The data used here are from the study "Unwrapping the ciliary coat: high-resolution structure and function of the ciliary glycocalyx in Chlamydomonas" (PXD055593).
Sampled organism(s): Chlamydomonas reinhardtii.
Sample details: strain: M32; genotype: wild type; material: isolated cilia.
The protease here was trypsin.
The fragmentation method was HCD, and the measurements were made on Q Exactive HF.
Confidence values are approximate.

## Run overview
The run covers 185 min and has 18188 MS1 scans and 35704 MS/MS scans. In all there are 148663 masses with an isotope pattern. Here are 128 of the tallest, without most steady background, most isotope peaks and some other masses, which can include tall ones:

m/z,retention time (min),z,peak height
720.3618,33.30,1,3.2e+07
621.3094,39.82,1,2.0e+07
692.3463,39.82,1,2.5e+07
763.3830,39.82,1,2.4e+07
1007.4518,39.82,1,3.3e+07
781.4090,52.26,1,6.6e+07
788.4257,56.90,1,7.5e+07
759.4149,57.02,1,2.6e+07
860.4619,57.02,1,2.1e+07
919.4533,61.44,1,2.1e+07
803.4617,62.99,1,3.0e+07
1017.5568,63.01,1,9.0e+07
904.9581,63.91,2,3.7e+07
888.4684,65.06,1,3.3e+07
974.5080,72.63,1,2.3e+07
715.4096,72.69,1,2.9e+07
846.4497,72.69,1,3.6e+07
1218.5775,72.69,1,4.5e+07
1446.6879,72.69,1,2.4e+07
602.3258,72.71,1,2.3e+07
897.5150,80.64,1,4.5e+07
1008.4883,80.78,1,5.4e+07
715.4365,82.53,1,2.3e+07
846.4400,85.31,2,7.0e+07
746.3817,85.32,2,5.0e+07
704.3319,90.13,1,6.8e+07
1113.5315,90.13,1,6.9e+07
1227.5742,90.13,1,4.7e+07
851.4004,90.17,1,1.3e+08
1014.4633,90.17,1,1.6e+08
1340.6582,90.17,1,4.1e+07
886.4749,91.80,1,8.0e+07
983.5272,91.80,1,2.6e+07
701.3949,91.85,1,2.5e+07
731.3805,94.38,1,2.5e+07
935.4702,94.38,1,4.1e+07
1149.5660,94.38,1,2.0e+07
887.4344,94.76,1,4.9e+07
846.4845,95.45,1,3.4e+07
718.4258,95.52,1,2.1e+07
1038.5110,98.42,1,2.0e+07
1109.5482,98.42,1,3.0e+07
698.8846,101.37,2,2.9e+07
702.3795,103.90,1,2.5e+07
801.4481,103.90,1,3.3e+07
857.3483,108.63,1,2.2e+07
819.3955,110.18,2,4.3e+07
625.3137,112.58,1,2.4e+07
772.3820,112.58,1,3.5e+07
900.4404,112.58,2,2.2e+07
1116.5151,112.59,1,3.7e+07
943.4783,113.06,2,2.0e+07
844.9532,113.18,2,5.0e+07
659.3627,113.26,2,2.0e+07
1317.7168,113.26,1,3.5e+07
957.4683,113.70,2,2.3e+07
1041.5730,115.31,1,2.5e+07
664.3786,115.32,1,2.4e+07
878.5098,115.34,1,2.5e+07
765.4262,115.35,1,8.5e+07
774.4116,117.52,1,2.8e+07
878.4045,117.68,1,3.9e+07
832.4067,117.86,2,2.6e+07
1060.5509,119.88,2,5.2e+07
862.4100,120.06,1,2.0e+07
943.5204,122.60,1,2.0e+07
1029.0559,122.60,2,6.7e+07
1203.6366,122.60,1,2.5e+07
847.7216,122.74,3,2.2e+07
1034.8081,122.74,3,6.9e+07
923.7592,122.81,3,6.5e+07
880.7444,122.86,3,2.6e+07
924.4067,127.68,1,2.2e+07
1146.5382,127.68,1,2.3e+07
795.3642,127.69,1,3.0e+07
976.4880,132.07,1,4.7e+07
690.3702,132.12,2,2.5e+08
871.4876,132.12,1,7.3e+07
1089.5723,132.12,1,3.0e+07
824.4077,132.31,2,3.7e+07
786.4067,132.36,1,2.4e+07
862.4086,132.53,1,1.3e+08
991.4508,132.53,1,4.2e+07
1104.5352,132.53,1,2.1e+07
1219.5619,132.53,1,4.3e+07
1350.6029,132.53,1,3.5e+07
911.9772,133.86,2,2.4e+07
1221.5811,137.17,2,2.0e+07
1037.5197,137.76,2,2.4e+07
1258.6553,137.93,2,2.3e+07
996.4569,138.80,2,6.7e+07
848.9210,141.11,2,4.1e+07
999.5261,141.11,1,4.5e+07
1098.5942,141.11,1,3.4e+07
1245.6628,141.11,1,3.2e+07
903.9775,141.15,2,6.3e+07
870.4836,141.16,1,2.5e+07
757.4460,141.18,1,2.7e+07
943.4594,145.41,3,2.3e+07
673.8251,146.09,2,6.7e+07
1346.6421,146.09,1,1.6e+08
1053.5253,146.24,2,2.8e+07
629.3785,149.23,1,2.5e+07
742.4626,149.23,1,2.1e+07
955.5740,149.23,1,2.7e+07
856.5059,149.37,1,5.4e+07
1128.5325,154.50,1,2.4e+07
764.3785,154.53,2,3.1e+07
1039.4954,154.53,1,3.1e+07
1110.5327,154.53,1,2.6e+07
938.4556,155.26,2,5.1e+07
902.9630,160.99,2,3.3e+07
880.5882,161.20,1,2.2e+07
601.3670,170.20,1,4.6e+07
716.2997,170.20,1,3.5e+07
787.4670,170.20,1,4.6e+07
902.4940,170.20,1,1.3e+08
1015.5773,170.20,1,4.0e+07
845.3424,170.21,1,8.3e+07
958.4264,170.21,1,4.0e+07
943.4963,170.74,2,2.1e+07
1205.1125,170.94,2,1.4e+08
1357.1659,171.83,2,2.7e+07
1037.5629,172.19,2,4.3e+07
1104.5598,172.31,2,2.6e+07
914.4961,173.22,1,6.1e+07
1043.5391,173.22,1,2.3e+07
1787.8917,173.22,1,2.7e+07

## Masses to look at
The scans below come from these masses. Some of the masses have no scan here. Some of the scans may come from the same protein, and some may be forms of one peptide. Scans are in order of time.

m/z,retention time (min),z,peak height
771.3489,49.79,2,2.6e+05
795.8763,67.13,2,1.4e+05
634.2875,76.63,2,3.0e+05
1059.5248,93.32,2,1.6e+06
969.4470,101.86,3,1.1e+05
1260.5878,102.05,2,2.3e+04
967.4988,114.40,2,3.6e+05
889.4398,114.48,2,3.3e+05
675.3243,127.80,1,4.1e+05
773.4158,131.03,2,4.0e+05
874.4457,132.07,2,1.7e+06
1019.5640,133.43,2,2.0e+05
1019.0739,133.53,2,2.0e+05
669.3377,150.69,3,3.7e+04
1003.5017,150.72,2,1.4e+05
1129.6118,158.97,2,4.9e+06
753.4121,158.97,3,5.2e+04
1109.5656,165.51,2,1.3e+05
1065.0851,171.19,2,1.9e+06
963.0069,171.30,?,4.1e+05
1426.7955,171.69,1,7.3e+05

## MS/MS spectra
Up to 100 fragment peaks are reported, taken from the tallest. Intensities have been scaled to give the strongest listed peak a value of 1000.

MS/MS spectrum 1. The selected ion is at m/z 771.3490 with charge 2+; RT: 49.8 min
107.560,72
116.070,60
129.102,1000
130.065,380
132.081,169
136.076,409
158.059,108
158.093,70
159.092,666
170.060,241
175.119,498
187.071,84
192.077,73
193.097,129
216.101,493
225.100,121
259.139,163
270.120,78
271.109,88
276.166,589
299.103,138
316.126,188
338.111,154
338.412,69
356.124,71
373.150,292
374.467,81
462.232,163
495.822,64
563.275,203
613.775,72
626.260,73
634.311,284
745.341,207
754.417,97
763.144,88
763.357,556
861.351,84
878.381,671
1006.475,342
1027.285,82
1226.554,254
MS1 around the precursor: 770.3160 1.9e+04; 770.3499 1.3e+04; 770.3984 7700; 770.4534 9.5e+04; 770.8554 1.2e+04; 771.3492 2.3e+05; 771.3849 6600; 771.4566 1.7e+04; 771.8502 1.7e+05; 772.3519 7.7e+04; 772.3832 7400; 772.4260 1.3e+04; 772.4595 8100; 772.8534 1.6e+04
Fragment matches:
ion	m/z
y8+	878.381
imm. W	159.092
y2+	276.166
y7+	763.357
y1+	175.119
imm. Y	136.076
y9+	1006.475
b3+	373.150
y6+	634.311
y11+	1226.554
y7-H2O+	745.341
y5+	563.275
b2+	316.126
y2-NH3+	259.139
y4+	462.232
y8-NH3+	861.351
int. EG	187.071
y11++	613.775
y1-NH3+	158.093
Likeliest peptide: WEGYKDEATGETR, 99%

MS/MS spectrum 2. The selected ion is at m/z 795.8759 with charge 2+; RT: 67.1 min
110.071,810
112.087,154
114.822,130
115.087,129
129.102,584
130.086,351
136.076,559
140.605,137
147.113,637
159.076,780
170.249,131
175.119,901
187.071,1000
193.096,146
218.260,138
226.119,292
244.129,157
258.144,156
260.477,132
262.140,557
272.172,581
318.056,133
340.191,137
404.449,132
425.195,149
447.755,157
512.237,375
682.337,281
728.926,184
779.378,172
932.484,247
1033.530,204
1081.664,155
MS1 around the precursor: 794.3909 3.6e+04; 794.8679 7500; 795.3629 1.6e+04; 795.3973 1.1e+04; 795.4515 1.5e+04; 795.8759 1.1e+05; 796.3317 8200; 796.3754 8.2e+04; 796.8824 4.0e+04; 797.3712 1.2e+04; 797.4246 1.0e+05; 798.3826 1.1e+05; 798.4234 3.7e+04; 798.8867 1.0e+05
Fragment matches:
ion	m/z
b2+	187.071
imm. H	110.071
a2+	159.076
y1+	147.113
y1-H2O+	129.102
imm. Y	136.076
y2+	262.140
y4+	512.237
y1-NH3+	130.086
y6+	682.337
y8+	932.484
y9+	1033.530
y2-H2O+	244.129
int. GLS	258.144
Likeliest peptide: DAANGETHIGLSYDK, 99%

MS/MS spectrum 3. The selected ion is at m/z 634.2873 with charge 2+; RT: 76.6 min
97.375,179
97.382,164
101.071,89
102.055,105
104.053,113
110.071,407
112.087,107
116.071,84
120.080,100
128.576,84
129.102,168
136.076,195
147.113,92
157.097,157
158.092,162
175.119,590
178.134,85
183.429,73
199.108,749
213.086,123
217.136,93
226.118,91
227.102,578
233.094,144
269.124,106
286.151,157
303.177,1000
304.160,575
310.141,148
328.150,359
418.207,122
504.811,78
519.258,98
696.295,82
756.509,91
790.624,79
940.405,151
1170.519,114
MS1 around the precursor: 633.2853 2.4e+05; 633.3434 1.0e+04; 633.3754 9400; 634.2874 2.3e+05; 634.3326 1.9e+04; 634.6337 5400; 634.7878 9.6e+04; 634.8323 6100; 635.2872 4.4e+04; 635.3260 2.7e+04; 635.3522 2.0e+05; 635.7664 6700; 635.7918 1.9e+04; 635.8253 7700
Fragment matches:
ion	m/z
y2+	303.177
a2+	199.108
y1+	175.119
b2+	227.102
b3+	328.150
imm. Y	136.076
y1-NH3+	158.092
y2-NH3+	286.151
b3-H2O+	310.141
int. TM	233.094
y3+	418.207
imm. M	104.053
imm. R-NH3	112.087
imm. E	102.055
imm. Q	101.071
y5+	696.295
Likeliest peptide: PETMIYDDQR, 99%

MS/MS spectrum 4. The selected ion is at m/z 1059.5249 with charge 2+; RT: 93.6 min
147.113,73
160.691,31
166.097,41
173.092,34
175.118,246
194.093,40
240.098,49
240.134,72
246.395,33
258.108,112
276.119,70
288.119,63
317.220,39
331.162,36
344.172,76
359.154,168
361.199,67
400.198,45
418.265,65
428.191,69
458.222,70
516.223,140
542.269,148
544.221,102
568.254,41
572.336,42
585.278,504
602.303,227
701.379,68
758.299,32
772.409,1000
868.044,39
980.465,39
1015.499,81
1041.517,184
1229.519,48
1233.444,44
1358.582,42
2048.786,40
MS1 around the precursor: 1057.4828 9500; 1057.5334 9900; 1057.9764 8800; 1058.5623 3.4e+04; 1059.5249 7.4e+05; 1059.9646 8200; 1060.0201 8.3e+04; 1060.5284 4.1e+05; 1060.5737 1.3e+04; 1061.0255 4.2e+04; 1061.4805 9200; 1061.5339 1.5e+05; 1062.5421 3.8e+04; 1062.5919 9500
Fragment matches:
ion	m/z
a5+	516.223
b3-H2O+	258.108
b5+	544.221
y1+	147.113
b3+	276.119
y4+	418.265
b12+	1229.519
b13+	1358.582
y3+	317.220
Likeliest peptide: TSSMHPAAMSVEEQTITAVK, 90%

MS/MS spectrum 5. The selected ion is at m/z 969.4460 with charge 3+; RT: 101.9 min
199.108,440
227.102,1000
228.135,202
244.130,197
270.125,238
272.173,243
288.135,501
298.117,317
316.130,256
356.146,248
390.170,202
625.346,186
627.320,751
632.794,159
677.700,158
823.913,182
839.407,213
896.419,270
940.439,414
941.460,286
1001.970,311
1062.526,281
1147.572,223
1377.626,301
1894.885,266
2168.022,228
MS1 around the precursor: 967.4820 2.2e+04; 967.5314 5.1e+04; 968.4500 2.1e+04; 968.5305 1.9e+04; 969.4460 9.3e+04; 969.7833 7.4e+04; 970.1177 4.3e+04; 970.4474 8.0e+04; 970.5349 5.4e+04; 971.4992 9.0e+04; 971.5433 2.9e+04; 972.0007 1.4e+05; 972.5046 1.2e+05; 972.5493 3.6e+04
Fragment matches:
ion	m/z
y5+	627.320
a2+	288.135
y8+	940.439
b2-H2O+	298.117
y12+	1377.626
b2+	316.130
int. EPE	356.146
y7+	839.407
y14++	823.913
Likeliest peptide: EWAPEYEPEEIRPPQDTPDVHSER, 90%

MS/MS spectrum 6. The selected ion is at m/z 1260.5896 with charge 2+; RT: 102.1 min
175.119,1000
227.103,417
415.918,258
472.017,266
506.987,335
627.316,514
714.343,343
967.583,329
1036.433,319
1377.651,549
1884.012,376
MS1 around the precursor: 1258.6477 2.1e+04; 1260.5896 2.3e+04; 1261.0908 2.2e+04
Fragment matches:
ion	m/z
y1+	175.119
y12+	1377.651
y5+	627.316
b2+	227.103
Likeliest peptide: PEYEPEEIRPPQDTPDVHSER, 60%

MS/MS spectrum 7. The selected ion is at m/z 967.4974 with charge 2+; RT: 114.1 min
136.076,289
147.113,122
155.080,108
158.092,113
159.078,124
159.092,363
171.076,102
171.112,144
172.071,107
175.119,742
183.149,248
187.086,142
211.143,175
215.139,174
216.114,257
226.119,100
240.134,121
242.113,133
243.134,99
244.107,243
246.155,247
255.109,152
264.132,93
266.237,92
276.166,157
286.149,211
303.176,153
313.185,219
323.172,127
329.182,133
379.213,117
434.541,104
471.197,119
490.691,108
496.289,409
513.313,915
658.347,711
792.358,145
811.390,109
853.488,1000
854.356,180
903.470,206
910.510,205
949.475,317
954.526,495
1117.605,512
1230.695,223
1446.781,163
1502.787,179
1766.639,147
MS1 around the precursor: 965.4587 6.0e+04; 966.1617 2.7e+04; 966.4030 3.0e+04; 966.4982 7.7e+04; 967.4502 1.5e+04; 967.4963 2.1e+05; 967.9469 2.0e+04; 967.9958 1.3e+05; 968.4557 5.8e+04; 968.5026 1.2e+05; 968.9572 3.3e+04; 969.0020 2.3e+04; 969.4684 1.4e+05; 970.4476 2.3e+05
Fragment matches:
ion	m/z
y8+	853.488
y4+	513.313
y1+	175.119
y10+	1117.605
y9+	954.526
y4-NH3+	496.289
imm. W	159.092
imm. Y	136.076
a2+	216.114
int. PI-CO	183.149
b2+	244.107
y11+	1230.695
y2-NH3+	286.149
y14+	1502.787
int. PI	211.143
int. TL	215.139
y2+	303.176
int. PSG	242.113
int. NTL	329.182
int. TG	159.078
b5-H2O+	471.197
y1-NH3+	158.092
int. GN	172.071
Likeliest peptide: GWSTGNTLYTPSGVPIQR, 99%

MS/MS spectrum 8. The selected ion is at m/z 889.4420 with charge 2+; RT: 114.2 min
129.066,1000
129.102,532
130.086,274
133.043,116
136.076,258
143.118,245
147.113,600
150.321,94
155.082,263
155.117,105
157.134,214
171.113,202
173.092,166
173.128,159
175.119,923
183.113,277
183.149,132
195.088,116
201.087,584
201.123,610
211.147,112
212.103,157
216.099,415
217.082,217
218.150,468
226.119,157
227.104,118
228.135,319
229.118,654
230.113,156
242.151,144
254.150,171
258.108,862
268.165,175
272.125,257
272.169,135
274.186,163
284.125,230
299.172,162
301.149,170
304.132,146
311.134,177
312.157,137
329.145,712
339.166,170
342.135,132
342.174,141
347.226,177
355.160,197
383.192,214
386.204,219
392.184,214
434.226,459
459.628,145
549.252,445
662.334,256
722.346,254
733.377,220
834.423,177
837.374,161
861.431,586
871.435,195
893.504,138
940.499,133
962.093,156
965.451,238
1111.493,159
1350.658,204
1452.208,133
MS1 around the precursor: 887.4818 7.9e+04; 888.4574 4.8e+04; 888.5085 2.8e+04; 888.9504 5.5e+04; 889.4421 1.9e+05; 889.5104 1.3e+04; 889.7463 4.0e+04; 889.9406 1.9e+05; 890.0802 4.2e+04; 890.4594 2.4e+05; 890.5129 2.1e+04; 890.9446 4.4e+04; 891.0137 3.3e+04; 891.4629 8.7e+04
Fragment matches:
ion	m/z
b2+	129.066
b3+	258.108
b4+	329.145
y2-NH3+	201.123
y1+	147.113
y1-H2O+	129.102
y2+	218.150
y4+	434.226
y5+	549.252
int. ASG	216.099
int. GAV	228.135
y1-NH3+	130.086
int. AEA	272.125
y6+	662.334
y9+	965.451
y7+	733.377
y14+	1350.658
b4-H2O+	311.134
y8+	834.423
a4+	301.149
a3+	230.113
int. MTA	304.132
int. AVA	242.151
Likeliest peptide: GAEAVASGAVMTAIDTDAK, 99%

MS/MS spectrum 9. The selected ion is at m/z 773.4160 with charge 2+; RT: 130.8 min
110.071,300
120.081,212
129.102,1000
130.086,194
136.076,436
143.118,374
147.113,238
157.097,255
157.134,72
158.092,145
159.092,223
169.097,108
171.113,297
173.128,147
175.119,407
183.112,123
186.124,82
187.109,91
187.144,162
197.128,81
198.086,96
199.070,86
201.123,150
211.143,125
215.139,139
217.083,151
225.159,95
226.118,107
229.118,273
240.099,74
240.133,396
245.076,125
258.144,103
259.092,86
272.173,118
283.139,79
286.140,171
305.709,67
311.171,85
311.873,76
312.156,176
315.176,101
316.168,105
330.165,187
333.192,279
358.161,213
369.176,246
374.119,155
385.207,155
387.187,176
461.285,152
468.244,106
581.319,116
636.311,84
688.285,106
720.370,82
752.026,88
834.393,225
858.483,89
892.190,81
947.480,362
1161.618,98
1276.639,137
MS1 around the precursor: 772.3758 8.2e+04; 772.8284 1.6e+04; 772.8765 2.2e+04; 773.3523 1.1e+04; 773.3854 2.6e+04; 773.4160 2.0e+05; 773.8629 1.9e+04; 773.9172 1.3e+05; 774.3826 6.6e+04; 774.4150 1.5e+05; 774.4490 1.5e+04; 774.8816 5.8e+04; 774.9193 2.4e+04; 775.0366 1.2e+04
Fragment matches:
ion	m/z
a2+	129.102
y7+	947.480
y2+	333.192
b2+	157.097
int. EEK-H2O	369.176
y1+	147.113
y6+	834.393
imm. W	159.092
int. LDE	358.161
y1-NH3+	130.086
int. LDT	330.165
int. EEK	387.187
int. LDT-H2O	312.156
int. GLD	286.140
int. DEE	374.119
b4+	385.207
y3+	461.285
y10+	1276.639
b5-H2O+	468.244
y2-NH3+	316.168
y9+	1161.618
Likeliest peptide: VGLDTILDEEKWK, 99%

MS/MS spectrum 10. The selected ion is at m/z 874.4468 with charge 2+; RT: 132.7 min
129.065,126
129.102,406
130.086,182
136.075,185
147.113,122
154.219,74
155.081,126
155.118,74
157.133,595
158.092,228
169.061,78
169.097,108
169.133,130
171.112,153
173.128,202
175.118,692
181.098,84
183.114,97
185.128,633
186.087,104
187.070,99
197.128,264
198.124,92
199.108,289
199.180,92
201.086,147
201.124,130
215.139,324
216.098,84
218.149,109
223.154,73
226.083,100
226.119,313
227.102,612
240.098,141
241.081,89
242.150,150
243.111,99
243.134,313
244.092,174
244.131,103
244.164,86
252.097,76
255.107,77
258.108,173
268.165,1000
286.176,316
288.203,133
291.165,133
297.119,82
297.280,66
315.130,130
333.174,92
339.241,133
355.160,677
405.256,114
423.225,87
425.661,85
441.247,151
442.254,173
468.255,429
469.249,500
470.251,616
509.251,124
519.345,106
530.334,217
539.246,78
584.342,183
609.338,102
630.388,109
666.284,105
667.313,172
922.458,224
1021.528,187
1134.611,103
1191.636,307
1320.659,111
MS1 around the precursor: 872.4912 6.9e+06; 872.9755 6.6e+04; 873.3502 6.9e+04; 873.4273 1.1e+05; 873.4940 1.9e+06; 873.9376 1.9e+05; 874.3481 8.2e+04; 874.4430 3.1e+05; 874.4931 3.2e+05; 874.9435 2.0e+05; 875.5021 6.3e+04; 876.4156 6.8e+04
Fragment matches:
ion	m/z
y1+	175.118
a2+	215.139
b2+	243.134
y10+	1191.636
y1-NH3+	158.092
y7+	922.458
y4+	530.334
y8+	1021.528
imm. Y	136.075
y2+	288.203
y11+	1320.659
y9+	1134.611
b5-H2O+	539.246
Likeliest peptide: IENAEGLVNYDEILR, 99%

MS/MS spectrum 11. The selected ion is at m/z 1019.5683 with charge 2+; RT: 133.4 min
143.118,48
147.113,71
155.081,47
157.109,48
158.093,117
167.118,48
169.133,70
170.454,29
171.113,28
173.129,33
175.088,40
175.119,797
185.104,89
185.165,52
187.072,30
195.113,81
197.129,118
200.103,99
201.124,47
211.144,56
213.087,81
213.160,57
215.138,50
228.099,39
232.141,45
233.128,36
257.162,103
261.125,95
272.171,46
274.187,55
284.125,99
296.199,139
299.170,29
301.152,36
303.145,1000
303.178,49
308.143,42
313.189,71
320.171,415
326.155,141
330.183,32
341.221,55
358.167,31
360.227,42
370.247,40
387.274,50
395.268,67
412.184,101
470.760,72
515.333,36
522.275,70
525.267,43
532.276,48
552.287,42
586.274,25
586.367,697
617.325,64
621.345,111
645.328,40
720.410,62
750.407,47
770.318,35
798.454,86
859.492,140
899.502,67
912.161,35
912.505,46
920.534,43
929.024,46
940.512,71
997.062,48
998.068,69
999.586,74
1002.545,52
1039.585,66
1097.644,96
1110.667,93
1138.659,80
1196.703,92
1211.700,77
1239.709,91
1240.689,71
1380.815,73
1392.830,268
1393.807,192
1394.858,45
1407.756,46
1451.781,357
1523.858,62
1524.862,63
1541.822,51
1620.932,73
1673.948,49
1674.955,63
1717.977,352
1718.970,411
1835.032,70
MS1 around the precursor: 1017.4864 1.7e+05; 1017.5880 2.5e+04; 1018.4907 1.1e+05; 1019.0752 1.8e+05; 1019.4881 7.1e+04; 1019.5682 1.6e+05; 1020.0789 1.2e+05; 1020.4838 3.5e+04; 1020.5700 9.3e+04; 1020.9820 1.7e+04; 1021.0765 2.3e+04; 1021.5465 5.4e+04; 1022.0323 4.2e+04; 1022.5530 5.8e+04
Fragment matches:
ion	m/z
b2-NH3+	303.145
y1+	175.119
y5+	586.367
b2+	320.171
y16+ isotope	1718.970
b13+	1451.781
y16+	1717.977
y13+	1392.830
int. PPM	326.155
y16++	859.492
int. PVV	296.199
int. PV	197.129
y1-NH3+	158.093
int. PPMPVV	621.345
y2-NH3+	257.162
int. PDAQ	412.184
int. PDA	284.125
int. AQ	200.103
y10+	1097.644
y11+	1196.703
b11+	1239.709
y7+	798.454
int. PP	195.113
int. PD	213.087
b10+	1138.659
a11+	1211.700
y15+	1620.932
b8+	940.512
int. AQL	313.189
int. PPMPV	522.275
int. PV-CO	169.133
y8+	899.502
int. PVVV	395.268
b9+	1039.585
a5+	617.325
y14+ isotope	1524.862
y14+	1523.858
int. LV	213.160
int. QLV	341.221
y2+	274.187
int. LV-CO	185.165
y3+	387.274
int. PP-CO	167.118
y1-H2O+	157.109
int. VT	201.124
y17-NH3++	929.024
int. PDAQL	525.267
y3-NH3+	370.247
b5+	645.328
y4+	515.333
int. VT-CO	173.129
int. DA	187.072
Likeliest peptide: YRPPMPVVVVTPDAQLVR at M+1, 99%

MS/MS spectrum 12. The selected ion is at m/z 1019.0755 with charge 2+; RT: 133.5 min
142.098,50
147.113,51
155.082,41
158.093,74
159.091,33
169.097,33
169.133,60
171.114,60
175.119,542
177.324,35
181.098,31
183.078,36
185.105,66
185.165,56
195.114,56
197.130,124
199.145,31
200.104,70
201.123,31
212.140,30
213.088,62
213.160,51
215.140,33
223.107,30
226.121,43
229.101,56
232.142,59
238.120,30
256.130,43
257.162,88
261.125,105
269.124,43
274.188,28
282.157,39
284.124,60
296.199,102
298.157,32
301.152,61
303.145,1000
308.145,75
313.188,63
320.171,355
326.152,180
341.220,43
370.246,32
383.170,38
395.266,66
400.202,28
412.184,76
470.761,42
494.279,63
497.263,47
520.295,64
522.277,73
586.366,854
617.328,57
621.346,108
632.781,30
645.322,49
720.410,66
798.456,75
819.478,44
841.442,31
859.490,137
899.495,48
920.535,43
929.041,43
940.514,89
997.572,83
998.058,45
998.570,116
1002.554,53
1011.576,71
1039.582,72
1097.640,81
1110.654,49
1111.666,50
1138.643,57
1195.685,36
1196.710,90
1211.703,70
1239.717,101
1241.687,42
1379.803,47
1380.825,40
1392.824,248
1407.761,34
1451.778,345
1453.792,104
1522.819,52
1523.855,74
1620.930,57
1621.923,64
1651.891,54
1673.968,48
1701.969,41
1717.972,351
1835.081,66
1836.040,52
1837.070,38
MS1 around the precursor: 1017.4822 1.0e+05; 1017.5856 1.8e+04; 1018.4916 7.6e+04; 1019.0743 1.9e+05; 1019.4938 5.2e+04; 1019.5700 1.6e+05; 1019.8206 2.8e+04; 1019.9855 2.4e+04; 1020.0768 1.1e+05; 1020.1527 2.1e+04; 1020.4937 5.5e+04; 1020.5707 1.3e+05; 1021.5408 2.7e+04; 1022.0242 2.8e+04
Fragment matches:
ion	m/z
b2-NH3+	303.145
y5+	586.366
y1+	175.119
b2+	320.171
y16+	1717.972
b13+	1451.778
y13+	1392.824
y16++	859.490
int. PV	197.130
y9+	998.570
int. PPMPVV	621.346
int. PVV	296.199
b11+	1239.717
y11+	1196.710
b8+	940.514
y2-NH3+	257.162
y10+	1097.640
int. PDAQ	412.184
y7+	798.456
y1-NH3+	158.093
y14+	1523.855
int. PPMPV	522.277
b9+	1039.582
a11+	1211.703
int. AQ	200.104
int. PVVV	395.266
y15+ isotope	1621.923
b9++	520.295
int. AQL	313.188
int. PD	213.088
int. PDA	284.124
int. PV-CO	169.133
b10+	1138.643
y15+	1620.930
a5+	617.328
int. PP	195.114
int. PM	229.101
int. LV-CO	185.165
b14+	1522.819
int. LV	213.160
a10+ isotope	1111.666
b5+	645.322
a10+	1110.654
y8+	899.495
y17-NH3++	929.041
int. QLV	341.220
y3-NH3+	370.246
b7+	841.442
int. VV	199.145
int. VT	201.123
b3-NH3+	400.202
y2+	274.188
Likeliest peptide: YRPPMPVVVVTPDAQLVR, 99%

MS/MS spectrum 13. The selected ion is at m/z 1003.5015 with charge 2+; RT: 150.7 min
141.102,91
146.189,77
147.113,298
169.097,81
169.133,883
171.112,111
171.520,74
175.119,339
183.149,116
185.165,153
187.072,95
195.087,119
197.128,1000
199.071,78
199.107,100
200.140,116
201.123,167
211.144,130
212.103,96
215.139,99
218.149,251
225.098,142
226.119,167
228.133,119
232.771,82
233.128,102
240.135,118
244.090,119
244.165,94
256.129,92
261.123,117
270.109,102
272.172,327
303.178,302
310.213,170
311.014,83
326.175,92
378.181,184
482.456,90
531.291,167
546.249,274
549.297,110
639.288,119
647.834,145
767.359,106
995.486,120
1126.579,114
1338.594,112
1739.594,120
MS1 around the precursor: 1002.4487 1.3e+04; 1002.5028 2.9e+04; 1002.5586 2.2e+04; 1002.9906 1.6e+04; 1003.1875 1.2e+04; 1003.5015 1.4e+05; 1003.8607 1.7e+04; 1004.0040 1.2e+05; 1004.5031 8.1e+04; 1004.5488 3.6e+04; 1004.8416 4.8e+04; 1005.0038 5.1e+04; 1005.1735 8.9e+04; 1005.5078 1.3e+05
Fragment matches:
ion	m/z
b2+	197.128
a2+	169.133
y1+	147.113
y2+	218.149
y3+	378.181
b3+	310.213
y2-NH3+	201.123
y5+	639.288
y2-H2O+	200.140
b10+	1126.579
y11+	1338.594
y6+	767.359
int. LT	215.139
Likeliest peptide: PVLTEKDIDDLQNFC[Carbamidomethyl]AK, 99%

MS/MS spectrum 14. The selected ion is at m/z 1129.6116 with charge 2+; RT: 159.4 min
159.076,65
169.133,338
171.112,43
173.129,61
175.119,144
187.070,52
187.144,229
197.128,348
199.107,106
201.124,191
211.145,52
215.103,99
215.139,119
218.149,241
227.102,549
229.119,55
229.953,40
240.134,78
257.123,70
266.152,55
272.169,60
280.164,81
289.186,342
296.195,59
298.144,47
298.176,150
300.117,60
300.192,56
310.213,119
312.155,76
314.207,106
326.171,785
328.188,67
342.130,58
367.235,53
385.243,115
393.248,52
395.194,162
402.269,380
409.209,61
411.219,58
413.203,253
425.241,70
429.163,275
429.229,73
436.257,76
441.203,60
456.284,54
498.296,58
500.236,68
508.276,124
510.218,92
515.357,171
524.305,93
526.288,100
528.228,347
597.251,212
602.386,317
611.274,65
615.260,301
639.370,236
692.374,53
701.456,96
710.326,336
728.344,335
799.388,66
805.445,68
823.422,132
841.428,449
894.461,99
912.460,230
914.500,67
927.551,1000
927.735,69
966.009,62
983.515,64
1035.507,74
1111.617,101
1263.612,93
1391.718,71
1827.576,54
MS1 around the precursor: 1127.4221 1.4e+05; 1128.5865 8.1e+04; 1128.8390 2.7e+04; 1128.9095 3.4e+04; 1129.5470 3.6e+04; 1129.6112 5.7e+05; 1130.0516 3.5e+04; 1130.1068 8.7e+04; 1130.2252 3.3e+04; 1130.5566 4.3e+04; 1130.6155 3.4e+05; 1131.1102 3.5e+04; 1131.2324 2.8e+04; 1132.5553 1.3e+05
Fragment matches:
ion	m/z
y3+	289.186
y2+	218.149
y2-NH3+	201.124
b2+	215.103
b5+	524.305
y11+	1263.612
y4+	436.257
y9+	1035.507
y12+	1391.718
b4+	425.241
y7+	805.445
b3+	328.188
y17++	966.009
a3+	300.192
y6+	692.374
Likeliest peptide: VDIPVLTEKDIDDLQQFAAK, 90%

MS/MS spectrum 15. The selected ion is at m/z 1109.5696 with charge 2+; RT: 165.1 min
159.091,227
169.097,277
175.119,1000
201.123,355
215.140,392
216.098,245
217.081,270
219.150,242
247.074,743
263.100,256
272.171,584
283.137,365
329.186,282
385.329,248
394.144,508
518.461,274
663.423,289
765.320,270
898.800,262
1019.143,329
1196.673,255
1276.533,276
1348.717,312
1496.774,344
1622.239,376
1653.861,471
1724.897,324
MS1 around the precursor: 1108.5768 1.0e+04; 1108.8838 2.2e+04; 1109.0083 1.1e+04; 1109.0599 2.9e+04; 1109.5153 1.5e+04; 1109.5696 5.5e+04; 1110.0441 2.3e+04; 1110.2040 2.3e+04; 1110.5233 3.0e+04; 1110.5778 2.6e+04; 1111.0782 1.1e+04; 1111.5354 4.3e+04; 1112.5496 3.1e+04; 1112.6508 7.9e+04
Fragment matches:
ion	m/z
y1+	175.119
b2+	247.074
b3+	394.144
y14+	1653.861
y15+	1724.897
y11+	1348.717
y5+	663.423
Likeliest peptide: MDFVAASFVQSQQDVLYIR at M+1, 90%

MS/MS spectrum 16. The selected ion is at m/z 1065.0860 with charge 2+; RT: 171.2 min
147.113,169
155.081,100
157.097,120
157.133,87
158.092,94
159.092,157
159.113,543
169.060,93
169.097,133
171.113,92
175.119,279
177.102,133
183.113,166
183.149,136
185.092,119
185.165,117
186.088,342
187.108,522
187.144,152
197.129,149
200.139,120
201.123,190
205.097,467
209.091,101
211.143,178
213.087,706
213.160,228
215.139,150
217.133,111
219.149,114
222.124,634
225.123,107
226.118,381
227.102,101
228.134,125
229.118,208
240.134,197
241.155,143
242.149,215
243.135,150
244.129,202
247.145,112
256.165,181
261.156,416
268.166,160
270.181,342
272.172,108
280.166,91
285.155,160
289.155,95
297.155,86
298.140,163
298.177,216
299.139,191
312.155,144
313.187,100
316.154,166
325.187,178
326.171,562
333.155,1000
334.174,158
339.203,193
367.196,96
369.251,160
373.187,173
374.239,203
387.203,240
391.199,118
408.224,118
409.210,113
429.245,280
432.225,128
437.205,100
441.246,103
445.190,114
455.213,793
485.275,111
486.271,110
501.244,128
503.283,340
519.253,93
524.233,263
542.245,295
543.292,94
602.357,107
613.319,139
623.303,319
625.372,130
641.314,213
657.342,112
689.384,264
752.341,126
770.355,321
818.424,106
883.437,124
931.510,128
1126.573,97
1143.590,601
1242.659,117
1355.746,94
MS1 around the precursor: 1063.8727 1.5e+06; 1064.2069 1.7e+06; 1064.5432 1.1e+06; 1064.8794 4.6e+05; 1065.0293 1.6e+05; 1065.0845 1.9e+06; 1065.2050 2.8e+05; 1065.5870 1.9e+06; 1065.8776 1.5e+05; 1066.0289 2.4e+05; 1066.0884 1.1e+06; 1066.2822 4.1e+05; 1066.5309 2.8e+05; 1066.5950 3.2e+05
Fragment matches:
ion	m/z
int. FGQ	333.155
int. PDIE	455.213
y10+	1143.590
int. PDI	326.171
a2+	159.113
b2+	187.108
y2+	261.156
int. GVL	270.181
y4+	503.283
int. PDIES	542.245
y6+	689.384
int. PDIESV	641.314
y3+	374.239
y2-NH3+	244.129
int. VGV	256.165
b4-H2O+	373.187
y1+	147.113
int. VGVL	369.251
int. GQV	285.155
b3+	334.174
int. VPD	312.155
y11-NH3++	613.319
b2-H2O+	169.097
b5-H2O+	501.244
int. VFGQ	432.225
y8+	931.510
b4+	391.199
y11+	1242.659
int. DIES	445.190
b7-H2O+	657.342
y4-H2O+	485.275
y5+	602.357
y7+	818.424
y10-NH3+	1126.573
y12+	1355.746
b5+	519.253
Likeliest peptide: SVFGQVGVLVPDIESVELNK, 99%

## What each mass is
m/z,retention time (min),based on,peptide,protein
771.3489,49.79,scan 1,WEGYKDEATGETR,Pyruvate kinase (A0A2K3DST4)
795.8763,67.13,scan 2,DAANGETHIGLSYDK,Pyruvate kinase (A0A2K3DST4)
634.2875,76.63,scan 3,PETMIYDDQR,Pyruvate kinase (A0A2K3DST4)
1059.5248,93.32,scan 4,TSSMHPAAMSVEEQTITAVK,Pyruvate kinase (A0A2K3DST4)
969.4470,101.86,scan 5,EWAPEYEPEEIRPPQDTPDVHSER,Pyruvate kinase (A0A2K3DST4)
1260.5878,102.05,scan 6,PEYEPEEIRPPQDTPDVHSER (uncertain),"Pyruvate kinase (A0A2K3DST4), if the peptide is right"
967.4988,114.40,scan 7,GWSTGNTLYTPSGVPIQR,Pyruvate kinase (A0A2K3DST4)
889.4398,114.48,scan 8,GAEAVASGAVMTAIDTDAK,Pyruvate kinase (A0A2K3DST4)
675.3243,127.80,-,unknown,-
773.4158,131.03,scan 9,VGLDTILDEEKWK,Pyruvate kinase (A0A2K3DST4)
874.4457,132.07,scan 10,IENAEGLVNYDEILR,Pyruvate kinase (A0A2K3DST4)
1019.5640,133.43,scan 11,YRPPMPVVVVTPDAQLVR at M+1,Pyruvate kinase (A0A2K3DST4)
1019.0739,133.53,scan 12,YRPPMPVVVVTPDAQLVR,Pyruvate kinase (A0A2K3DST4)
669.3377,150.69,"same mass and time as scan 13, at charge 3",PVLTEKDIDDLQNFC[Carbamidomethyl]AK,Pyruvate kinase (A0A2K3DST4)
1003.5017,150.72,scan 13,PVLTEKDIDDLQNFC[Carbamidomethyl]AK,Pyruvate kinase (A0A2K3DST4)
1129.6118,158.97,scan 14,VDIPVLTEKDIDDLQQFAAK,Pyruvate kinase (A0A2K3DST4)
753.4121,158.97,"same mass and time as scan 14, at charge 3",VDIPVLTEKDIDDLQQFAAK,Pyruvate kinase (A0A2K3DST4)
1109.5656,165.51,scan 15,MDFVAASFVQSQQDVLYIR at M+1,Pyruvate kinase (A0A2K3DST4)
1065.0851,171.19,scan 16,SVFGQVGVLVPDIESVELNK,Pyruvate kinase (A0A2K3DST4)
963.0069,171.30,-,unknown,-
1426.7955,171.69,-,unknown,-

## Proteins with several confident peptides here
- Scans 1, 2, 3, 4, 5, 7, 8, 9, 10, 11, 12, 13, 14, 15 and 16: 14 peptides of Pyruvate kinase (CHLRE_05g234700v5, A0A2K3DST4). These scans cover residues 92-111, 117-140, 264-278, 332-351, 677-694, 830-842, 906-922, 960-974, 1097-1115, 1133-1150, 1154-1173, 1206-1215, 1249-1261 and 1461-1479 of its 2306 residues. Scan 6 may belong here too.